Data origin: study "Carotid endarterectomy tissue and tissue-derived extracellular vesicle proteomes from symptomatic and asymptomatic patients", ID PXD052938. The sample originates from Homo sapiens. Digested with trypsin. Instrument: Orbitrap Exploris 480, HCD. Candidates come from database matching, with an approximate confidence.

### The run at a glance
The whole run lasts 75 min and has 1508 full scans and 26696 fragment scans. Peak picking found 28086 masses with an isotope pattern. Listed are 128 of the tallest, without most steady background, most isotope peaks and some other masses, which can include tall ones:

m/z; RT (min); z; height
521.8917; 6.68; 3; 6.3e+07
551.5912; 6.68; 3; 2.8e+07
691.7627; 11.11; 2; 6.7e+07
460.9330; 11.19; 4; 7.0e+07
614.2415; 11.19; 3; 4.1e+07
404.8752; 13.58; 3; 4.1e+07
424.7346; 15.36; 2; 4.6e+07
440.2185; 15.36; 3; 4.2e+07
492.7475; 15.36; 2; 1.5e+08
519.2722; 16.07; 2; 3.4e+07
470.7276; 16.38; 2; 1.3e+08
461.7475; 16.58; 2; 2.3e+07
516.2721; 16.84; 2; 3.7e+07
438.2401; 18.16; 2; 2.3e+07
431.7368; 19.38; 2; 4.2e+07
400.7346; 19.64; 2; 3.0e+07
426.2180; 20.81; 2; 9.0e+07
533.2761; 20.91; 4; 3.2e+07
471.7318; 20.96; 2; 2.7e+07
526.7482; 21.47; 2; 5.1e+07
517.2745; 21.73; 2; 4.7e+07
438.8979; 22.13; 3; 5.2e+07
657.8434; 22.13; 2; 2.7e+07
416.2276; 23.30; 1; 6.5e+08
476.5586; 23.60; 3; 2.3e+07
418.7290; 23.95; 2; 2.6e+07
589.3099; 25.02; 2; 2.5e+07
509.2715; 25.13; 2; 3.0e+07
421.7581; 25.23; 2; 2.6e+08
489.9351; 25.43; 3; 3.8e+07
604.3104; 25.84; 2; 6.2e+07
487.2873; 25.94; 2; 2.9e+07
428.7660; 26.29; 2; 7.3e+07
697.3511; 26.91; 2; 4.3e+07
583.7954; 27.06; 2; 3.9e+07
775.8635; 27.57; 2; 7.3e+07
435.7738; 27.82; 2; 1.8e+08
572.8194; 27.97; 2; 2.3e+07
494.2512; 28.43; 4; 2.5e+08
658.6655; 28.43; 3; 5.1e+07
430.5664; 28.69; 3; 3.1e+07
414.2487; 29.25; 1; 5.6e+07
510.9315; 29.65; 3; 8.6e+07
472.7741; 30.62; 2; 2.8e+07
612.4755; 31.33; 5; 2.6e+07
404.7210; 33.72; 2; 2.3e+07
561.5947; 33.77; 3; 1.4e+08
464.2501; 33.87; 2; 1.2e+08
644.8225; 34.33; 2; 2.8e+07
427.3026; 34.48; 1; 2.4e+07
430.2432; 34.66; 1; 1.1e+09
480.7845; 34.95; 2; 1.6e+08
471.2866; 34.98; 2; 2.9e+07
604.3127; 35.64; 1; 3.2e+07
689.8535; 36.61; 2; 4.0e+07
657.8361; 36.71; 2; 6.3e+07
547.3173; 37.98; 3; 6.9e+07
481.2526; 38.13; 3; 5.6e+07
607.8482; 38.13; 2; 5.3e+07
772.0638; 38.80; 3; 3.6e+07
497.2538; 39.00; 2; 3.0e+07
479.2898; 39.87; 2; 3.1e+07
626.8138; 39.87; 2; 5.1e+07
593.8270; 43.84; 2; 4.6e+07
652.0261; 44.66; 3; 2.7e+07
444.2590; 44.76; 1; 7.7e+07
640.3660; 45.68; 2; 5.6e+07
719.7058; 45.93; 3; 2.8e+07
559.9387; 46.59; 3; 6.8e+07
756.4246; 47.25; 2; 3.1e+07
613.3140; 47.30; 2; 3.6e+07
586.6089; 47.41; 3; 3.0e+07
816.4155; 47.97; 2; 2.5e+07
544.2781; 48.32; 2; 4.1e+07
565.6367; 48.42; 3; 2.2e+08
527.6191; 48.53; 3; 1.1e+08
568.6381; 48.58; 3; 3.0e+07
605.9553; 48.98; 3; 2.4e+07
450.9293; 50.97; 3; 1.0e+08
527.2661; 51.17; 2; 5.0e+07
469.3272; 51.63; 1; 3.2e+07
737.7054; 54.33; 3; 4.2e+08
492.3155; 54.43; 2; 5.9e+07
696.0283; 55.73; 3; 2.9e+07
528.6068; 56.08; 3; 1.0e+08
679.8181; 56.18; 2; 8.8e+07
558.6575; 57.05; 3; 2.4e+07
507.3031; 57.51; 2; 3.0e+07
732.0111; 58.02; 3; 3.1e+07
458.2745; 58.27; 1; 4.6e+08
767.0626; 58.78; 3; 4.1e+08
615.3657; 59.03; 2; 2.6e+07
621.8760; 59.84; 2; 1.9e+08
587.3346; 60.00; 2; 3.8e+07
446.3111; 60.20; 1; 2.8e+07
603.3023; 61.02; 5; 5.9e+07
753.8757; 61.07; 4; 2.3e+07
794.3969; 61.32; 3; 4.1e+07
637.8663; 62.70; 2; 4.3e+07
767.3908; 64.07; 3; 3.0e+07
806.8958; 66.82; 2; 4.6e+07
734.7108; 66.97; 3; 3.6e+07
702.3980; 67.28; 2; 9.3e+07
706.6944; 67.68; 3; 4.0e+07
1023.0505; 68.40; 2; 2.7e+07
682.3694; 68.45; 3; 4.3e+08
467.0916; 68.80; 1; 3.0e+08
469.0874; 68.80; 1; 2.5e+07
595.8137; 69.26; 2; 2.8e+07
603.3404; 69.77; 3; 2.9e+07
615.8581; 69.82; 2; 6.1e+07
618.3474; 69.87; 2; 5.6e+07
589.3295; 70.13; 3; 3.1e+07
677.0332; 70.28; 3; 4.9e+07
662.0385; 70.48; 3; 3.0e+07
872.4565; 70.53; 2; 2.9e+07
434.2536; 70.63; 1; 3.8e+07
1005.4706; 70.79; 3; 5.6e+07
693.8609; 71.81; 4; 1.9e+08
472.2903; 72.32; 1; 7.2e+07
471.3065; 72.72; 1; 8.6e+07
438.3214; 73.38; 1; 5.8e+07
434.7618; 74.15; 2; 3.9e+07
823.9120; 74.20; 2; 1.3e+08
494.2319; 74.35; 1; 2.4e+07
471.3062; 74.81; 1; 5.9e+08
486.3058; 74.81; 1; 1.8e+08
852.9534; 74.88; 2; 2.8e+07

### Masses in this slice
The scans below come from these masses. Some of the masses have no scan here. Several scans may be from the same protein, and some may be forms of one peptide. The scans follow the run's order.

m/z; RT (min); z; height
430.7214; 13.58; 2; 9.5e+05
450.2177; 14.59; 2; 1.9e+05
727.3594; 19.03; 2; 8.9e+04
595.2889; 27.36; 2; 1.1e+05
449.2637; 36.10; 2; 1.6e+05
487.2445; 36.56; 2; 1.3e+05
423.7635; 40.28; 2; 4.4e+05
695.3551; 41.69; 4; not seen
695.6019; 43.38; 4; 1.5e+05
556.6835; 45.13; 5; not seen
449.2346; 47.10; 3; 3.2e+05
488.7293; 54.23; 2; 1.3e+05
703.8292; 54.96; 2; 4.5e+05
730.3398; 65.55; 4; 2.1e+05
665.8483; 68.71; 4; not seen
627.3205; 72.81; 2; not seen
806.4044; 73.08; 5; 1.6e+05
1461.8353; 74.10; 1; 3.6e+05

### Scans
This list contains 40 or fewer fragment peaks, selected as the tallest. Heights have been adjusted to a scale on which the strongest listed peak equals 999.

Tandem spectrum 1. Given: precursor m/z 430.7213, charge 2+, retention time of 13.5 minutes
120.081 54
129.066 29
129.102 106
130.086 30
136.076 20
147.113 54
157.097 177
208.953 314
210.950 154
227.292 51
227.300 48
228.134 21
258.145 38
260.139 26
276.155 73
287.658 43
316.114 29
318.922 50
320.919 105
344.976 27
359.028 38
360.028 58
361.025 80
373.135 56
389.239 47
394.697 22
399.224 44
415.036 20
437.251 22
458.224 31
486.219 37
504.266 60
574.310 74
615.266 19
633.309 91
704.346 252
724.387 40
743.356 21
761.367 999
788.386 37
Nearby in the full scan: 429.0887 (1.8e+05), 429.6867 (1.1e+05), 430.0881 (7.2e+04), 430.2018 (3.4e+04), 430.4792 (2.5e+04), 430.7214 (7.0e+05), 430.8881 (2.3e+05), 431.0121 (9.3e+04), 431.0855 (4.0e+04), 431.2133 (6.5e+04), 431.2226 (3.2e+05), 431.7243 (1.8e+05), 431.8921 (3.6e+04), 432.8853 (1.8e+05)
Peak identities:
y1+	147.113
y2+	276.155
y3+	389.239
y4+	504.266
y5+	633.309
y6+	704.346
y7+	761.367
b2+	157.097
b3+	228.134
y1-NH3+	130.086
y2-H2O+	258.145
y7-H2O+	743.356
a2+	129.102
int. GA	129.066
int. AED	316.114
int. GAED	373.135
Call: VGAEDIEK 0.99

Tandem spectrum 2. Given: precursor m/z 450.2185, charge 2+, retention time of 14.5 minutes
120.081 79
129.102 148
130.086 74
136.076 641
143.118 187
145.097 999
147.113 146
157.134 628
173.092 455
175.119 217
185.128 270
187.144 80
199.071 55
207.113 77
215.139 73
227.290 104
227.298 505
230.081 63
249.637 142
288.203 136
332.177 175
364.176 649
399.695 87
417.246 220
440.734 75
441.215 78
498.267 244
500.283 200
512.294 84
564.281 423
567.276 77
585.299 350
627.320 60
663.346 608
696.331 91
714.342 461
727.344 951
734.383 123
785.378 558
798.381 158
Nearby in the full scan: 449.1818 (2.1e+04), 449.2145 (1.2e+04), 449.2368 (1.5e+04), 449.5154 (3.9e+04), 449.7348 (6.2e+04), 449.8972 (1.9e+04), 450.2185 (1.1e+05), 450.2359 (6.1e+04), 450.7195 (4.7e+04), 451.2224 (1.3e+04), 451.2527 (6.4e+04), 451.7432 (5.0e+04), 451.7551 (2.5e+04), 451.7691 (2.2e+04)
Peak identities:
y1+	175.119
y2+	288.203
y3+	417.246
y4+	564.281
y5+	727.344
y5++	364.176
y6+	798.381
y6++	399.695
b2+	173.092
y4-CH4SO+	500.283
y5-CH4SO+	663.346
y5-CH4SO++	332.177
y6-CH4SO+	734.383
a2+	145.097
parent-H2O++	441.215
immonium Y	136.076
Call: TAYM[Oxidation]ELR 0.99

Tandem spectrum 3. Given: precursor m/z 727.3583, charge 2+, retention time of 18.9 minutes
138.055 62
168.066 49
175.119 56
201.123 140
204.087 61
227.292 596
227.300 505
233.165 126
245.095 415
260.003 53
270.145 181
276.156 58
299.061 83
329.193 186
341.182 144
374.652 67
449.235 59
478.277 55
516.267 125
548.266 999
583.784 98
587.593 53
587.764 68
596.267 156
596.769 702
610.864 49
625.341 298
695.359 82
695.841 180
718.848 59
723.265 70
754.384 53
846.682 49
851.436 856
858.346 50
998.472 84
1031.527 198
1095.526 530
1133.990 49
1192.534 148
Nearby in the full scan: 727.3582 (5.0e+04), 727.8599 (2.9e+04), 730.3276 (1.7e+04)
Peak identities:
y1+	175.119
y3+	329.193
y6+	625.341
y7+	754.384
y8+	851.436
y9+	998.472
y10+	1095.526
y10++	548.266
y11++	583.784
b2+	201.123
y10-CH4SO+	1031.527
y10-CH4SO++	516.267
b3-H2O+	270.145
b4-H2O+	341.182
parent-CH4SO++	695.359
parent-NH3++	718.848
int. PM[Oxidation]	245.095
Call: VTSAPM[Oxidation]PEPQAPGR 0.98

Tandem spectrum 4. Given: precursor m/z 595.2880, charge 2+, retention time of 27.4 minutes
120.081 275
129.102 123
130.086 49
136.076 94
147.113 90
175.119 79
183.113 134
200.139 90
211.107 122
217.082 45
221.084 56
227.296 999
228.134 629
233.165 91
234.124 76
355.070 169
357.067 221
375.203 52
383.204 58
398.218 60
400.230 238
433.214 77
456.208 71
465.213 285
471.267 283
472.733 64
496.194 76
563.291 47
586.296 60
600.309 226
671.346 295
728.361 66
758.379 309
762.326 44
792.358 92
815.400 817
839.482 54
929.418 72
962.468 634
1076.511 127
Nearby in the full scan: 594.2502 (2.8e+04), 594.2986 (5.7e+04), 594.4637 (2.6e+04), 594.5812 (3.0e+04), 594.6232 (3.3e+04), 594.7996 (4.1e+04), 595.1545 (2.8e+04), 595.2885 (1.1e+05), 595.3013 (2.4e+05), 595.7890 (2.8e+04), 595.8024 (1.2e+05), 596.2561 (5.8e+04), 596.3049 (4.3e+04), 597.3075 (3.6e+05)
Peak identities:
y1+	147.113
y6+	792.358
y7+	929.418
y7++	465.213
b3+	398.218
y1-H2O+	129.102
y1-NH3+	130.086
y6-CH4SO+	728.361
y7-CH4SO++	433.214
y7-H2O++	456.208
b4-H2O++	234.124
a2+	233.165
parent-CH4SO++	563.291
immonium F	120.081
immonium Y	136.076
Call: FLHSFTM[Oxidation]YK 0.90

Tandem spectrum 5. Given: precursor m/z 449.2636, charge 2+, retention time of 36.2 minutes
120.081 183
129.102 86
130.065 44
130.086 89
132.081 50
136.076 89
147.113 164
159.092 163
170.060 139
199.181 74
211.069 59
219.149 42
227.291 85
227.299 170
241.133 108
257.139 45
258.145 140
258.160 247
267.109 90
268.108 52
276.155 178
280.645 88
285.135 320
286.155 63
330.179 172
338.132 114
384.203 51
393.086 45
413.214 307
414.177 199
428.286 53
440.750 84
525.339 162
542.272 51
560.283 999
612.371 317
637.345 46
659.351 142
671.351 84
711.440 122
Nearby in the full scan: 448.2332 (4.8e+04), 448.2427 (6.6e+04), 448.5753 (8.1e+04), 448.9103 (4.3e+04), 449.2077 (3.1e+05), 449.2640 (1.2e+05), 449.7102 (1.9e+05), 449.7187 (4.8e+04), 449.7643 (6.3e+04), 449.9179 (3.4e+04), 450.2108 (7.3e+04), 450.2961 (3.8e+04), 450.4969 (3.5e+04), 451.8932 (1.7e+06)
Peak identities:
y1+	147.113
y4+	428.286
y5+	525.339
y6+	612.371
y7+	711.440
b2+	286.155
y1-H2O+	129.102
y1-NH3+	130.086
a2+	258.160
parent-NH3++	440.750
immonium W	159.092
Call: WVSPPALK 0.99

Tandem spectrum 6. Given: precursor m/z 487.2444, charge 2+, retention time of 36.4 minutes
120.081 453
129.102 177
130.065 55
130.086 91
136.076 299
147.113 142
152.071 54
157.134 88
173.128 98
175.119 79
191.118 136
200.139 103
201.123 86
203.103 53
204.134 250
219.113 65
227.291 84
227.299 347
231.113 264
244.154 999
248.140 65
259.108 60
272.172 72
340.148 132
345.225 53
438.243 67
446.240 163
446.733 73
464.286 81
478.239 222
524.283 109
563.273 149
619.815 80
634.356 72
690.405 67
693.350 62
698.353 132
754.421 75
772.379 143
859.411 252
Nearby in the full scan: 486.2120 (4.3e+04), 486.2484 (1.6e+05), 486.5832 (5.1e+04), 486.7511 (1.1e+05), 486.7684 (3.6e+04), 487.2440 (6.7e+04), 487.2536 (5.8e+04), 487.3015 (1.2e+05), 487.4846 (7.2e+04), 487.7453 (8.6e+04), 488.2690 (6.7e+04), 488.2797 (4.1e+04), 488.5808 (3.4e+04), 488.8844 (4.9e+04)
Peak identities:
y1+	147.113
y2+	204.134
y4+	464.286
y6+	698.353
y1-H2O+	129.102
y1-NH3+	130.086
y6-CH4SO+	634.356
b2-NH3+	259.108
a2+	248.140
parent-H2O++	478.239
immonium F	120.081
Call: QFSM[Oxidation]FLGK 0.99

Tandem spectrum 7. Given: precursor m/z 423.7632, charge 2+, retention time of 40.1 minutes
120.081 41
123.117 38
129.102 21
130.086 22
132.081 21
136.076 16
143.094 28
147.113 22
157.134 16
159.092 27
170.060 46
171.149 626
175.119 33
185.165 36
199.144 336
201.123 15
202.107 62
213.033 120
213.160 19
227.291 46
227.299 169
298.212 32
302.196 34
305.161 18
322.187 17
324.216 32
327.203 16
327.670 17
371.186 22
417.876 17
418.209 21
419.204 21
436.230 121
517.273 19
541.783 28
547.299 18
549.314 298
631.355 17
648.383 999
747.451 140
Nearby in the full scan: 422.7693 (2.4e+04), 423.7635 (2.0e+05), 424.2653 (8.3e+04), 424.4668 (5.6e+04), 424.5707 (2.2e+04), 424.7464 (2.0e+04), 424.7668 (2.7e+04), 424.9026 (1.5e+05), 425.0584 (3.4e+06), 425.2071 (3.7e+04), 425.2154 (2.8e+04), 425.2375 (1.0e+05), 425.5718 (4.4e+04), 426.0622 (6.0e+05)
Peak identities:
y1+	175.119
y2+	322.187
y3+	436.230
y4+	549.314
y5+	648.383
y6+	747.451
b2+	199.144
b3+	298.212
y2-NH3+	305.161
y3-NH3+	419.204
y5-NH3+	631.355
a2+	171.149
int. VL-CO	185.165
int. VL	213.160
int. VLN	327.203
immonium F	120.081
Call: VVVLNFR 0.99

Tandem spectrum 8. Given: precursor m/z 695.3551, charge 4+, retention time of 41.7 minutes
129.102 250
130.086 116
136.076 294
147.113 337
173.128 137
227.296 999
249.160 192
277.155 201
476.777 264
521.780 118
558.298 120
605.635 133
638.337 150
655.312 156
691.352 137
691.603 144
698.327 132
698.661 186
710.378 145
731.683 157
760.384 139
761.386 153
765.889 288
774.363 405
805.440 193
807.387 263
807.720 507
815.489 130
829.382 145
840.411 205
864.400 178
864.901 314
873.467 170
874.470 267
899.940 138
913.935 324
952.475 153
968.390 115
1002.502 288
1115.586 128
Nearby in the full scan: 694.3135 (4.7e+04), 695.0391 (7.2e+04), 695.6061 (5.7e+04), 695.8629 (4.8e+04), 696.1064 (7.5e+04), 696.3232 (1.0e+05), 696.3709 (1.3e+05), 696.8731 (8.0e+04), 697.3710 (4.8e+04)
Peak identities:
y1+	147.113
y7+	815.489
y8++	476.777
b16++	864.400
b17++	913.935
b18+++	655.312
b19+++	698.327
b21+++	774.363
b22+++	807.387
b23+++	840.411
y1-H2O+	129.102
y1-NH3+	130.086
b19+++ M+1	698.661
b22+++ M+1	807.720
b16++ M+1	864.901
Call: VRVGDRNTEQEEGGEAVHEVEVVIK 0.90

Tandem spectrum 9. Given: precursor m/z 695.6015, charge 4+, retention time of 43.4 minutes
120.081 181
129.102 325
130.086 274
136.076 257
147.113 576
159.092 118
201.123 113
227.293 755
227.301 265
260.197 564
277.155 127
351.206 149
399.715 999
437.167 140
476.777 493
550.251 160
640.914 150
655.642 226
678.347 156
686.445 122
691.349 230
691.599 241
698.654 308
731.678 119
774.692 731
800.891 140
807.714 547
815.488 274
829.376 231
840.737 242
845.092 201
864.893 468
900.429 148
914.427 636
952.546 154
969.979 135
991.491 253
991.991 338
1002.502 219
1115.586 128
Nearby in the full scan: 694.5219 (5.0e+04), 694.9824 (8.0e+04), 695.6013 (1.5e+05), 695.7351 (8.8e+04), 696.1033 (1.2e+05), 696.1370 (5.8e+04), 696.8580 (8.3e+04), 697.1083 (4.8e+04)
Against scan 8, the neutral mass is about 0.99 Da heavier. The peaks in common include scan 8's y1+, y7+ and y8++. Shifted by that mass, divided by the ion's charge: scan 8's b16++ to 864.893, b17++ to 914.427, b18+++ to 655.642, b19+++ to 698.654, b21+++ to 774.692.
Peak identities:
y1+	147.113
y2+	260.197
y6+	686.445
y7+	815.488
y8+	952.546
y8++	476.777
y9+++	351.206
y18++	991.491
b7++	399.715
b15++	829.376
b16++	864.893
b17++	914.427
b18+++	655.642
b19+++	698.654
b20+++	731.678
b21+++	774.692
b22+++	807.714
b23+++	840.737
y1-H2O+	129.102
y1-NH3+	130.086
b2-NH3++	120.081
parent-NH3++++	691.349
parent-NH3++++ M+1	691.599
y18++ M+1	991.991
Call: VRVGDRN[Deamidated]TEQEEGGEAVHEVEVVIK 0.85

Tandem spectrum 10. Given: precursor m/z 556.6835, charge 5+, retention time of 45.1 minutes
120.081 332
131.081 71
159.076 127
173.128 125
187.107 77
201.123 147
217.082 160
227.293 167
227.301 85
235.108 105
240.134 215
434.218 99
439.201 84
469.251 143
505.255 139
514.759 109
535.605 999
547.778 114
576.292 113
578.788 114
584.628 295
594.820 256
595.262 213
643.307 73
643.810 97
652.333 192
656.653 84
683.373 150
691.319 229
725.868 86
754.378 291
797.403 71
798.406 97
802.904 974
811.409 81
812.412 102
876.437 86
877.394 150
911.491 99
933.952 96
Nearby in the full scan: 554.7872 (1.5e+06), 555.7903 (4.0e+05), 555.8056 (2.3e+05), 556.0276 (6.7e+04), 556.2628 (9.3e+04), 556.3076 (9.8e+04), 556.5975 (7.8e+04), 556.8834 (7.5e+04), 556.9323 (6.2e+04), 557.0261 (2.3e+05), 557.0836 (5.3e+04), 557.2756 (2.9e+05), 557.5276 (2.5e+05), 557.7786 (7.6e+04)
Peak identities:
y13++	683.373
y15++	812.412
y16++	876.437
y16+++	584.628
b9++	514.759
b10++	578.788
b11++	643.307
b2-NH3++	120.081
b11++ M+1	643.810
Call: VRVGDRN[Deamidated]TEQEEGGEAVHEVEVVIK 0.50

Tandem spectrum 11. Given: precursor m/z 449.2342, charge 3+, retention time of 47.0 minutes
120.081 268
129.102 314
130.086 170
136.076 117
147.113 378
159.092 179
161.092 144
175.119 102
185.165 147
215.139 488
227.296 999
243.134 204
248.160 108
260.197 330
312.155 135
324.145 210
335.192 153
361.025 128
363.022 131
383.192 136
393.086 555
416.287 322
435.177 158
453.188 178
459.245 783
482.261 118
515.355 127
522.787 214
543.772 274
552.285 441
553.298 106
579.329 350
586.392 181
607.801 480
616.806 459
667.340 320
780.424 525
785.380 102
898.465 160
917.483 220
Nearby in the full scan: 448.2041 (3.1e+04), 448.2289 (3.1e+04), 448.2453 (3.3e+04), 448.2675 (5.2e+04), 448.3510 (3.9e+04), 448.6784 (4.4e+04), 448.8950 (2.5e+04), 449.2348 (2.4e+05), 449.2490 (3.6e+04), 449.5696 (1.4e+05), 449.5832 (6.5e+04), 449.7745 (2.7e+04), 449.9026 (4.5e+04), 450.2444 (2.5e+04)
Peak identities:
y1+	147.113
y2+	248.160
y3+	335.192
y4+	482.261
y5+	553.298
y6+	667.340
y7+	780.424
y8+	917.483
y8++	459.245
y9++	552.285
y10++	616.806
b2+	243.134
y1-H2O+	129.102
y1-NH3+	130.086
y9-NH3++	543.772
y10-H2O++	607.801
a2+	215.139
int. WH	324.145
int. EWH-H2O	435.177
int. EWH	453.188
immonium F	120.081
Call: IEWHLNAFSTK 0.99

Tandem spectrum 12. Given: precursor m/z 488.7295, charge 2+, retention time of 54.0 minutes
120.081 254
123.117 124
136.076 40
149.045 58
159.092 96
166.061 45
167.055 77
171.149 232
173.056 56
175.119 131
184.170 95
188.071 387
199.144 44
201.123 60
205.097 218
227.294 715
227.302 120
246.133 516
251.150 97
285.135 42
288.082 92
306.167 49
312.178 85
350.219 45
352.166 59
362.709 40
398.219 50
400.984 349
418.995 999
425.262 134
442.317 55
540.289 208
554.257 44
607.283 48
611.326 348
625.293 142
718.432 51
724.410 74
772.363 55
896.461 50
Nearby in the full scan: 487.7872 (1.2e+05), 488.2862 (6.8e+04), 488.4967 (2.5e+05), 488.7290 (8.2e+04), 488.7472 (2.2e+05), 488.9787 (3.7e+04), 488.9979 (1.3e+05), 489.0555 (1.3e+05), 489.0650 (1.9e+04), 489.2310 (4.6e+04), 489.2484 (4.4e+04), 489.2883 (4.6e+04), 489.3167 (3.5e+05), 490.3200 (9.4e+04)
Peak identities:
y1+	205.097
y2+	352.166
b5+	554.257
b6+	625.293
b7+	772.363
b6-H2O+	607.283
immonium F	120.081
immonium W	159.092
Call: EHSSLAFW 0.55

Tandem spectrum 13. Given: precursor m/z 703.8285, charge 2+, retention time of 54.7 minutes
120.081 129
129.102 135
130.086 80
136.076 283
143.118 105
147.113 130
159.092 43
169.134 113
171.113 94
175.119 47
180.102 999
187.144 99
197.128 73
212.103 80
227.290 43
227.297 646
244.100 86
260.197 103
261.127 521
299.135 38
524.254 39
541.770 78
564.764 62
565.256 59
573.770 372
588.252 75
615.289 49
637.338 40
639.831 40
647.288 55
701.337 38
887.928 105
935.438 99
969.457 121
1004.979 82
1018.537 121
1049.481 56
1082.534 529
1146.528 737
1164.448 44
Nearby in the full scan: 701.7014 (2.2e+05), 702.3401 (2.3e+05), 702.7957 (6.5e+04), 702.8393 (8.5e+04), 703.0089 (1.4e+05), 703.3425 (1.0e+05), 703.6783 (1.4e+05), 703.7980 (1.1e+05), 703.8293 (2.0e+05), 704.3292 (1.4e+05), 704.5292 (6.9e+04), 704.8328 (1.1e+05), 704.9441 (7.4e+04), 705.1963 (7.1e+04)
Peak identities:
y1+	147.113
y4+	588.252
y5+	701.337
y7+	935.438
y8+	1049.481
y9+	1146.528
y9++	573.770
y10++	647.288
b2+	261.127
y1-H2O+	129.102
y1-NH3+	130.086
y9-H2O++	564.764
y9-NH3++	565.256
y10-CH4SO++	615.289
b2-CH4SO+	197.128
int. PNS	299.135
immonium F	120.081
Call: IM[Oxidation]PNSFIM[Dioxidation]MFK 0.50; or IM[Oxidation]PNSFIMM[Dioxidation]FK 0.35
These differ only in where the modification sits.

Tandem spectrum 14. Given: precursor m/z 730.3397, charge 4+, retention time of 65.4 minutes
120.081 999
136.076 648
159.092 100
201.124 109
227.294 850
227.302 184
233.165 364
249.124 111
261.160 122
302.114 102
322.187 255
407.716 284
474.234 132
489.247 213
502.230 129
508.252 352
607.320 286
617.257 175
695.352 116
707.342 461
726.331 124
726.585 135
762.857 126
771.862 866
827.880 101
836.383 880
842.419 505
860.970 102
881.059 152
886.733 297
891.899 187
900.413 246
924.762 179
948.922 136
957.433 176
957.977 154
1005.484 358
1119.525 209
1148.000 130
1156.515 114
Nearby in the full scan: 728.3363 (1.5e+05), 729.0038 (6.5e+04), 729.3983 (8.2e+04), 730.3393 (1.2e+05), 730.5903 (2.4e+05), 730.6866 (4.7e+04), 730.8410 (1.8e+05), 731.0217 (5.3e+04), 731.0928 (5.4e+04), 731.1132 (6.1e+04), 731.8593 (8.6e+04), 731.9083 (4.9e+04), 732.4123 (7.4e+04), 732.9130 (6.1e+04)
Peak identities:
y2+	322.187
y4+	508.252
y5+	607.320
y12++	707.342
y13++	771.862
y14++	836.383
y15++	900.413
y16++	957.433
y21+++	886.733
b2+	261.160
b5+	695.352
b6+	842.419
b7+	1005.484
b8+	1119.525
b18++	1156.515
y13-H2O++	762.857
y15-NH3++	891.899
y16-NH3++	948.922
b18-NH3++	1148.000
a2+	233.165
immonium F	120.081
immonium Y	136.076
Call: FLDRYFYNQEESVRFDSDVGEFR 0.99

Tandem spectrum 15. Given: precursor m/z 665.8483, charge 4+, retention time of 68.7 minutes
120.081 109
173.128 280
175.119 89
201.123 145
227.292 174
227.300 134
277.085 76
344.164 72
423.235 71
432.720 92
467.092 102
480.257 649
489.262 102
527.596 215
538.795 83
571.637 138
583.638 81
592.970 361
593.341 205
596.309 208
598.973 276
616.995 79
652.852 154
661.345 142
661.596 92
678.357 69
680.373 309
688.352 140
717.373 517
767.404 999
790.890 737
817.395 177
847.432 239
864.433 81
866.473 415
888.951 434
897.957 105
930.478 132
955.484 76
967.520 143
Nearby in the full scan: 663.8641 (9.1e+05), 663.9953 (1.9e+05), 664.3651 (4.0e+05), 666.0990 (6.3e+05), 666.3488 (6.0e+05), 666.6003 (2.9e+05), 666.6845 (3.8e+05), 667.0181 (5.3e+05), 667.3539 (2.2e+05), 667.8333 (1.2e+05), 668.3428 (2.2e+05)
Peak identities:
y1+	175.119
y3+	423.235
y4+	480.257
y5+	593.341
y6+	680.373
y7+	767.404
y8+	866.473
y9+	967.520
y18+++	688.352
b2+	201.123
b8+	864.433
b8++	432.720
b9++	489.262
b10++	538.795
b11++	596.309
b12++	652.852
b13++	717.373
b14++	790.890
b14+++	527.596
b15++	847.432
b16++	897.957
b16+++	598.973
b16-H2O++	888.951
a2+	173.128
parent-H2O++++	661.345
parent-NH3++++	661.596
int. EM[Oxidation]	277.085
immonium F	120.081
Call: SLSGPREHIVDLEM[Oxidation]LTVSSIGTFR 0.99

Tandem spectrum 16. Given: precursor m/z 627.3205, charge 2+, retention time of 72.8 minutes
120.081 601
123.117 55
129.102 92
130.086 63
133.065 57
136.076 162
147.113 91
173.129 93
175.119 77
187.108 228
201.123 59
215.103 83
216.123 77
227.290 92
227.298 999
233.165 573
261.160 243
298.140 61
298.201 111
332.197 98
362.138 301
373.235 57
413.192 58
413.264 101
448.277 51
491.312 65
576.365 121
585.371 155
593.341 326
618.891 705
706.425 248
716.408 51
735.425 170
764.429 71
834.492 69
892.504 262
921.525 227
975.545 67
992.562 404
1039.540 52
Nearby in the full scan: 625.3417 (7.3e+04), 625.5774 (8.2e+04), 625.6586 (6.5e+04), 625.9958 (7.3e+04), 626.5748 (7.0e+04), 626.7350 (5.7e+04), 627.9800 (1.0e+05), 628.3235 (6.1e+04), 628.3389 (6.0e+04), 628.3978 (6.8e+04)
Peak identities:
y1+	175.119
y5+	593.341
y6+	706.425
y7+	892.504
y8+	1039.540
b2+	215.103
b3+	362.138
y8-CH4SO+	975.545
b3-CH4SO+	298.140
a2+	187.108
immonium F	120.081
Call: DVM[Oxidation]WIGFLTR 0.99

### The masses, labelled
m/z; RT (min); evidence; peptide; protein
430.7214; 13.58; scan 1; VGAEDIEK; TNFRSF11B
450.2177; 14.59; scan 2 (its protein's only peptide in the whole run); TAYM[Oxidation]ELR; IGHV1-18 (rests on one peptide)
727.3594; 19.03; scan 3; VTSAPM[Oxidation]PEPQAPGR; IGHM (or a close relative)
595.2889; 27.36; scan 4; FLHSFTM[Oxidation]YK; TNFRSF11B
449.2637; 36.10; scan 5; WVSPPALK; CRLF1
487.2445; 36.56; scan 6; QFSM[Oxidation]FLGK; GSTM3
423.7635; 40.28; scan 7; VVVLNFR; PCOLCE2
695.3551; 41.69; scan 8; VRVGDRNTEQEEGGEAVHEVEVVIK; F10
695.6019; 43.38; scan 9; VRVGDRN[Deamidated]TEQEEGGEAVHEVEVVIK; F10
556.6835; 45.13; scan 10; VRVGDRN[Deamidated]TEQEEGGEAVHEVEVVIK (uncertain); F10, if the peptide is right
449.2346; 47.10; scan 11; IEWHLNAFSTK; COL14A1
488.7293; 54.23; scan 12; EHSSLAFW (uncertain); APOH, if the peptide is right
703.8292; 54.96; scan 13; IM[Oxidation]PNSFIM[Dioxidation]MFK (site uncertain); PCOLCE2
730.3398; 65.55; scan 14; FLDRYFYNQEESVRFDSDVGEFR; HLA-DRB1
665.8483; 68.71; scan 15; SLSGPREHIVDLEM[Oxidation]LTVSSIGTFR; EFEMP1
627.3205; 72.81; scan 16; DVM[Oxidation]WIGFLTR; ASAH1
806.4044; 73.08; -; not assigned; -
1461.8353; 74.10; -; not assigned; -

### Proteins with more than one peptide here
- Scans 1 and 4: 2 peptides of Tumor necrosis factor receptor superfamily member 11B (TNFRSF11B, O00300). These scans cover residues 307-314 and 371-379 of its 401 residues.
- Scans 7 and 13: 2 peptides of Procollagen C-endopeptidase enhancer 2 (PCOLCE2, Q9UKZ9). These scans cover residues 70-76 and 390-400 of its 415 residues.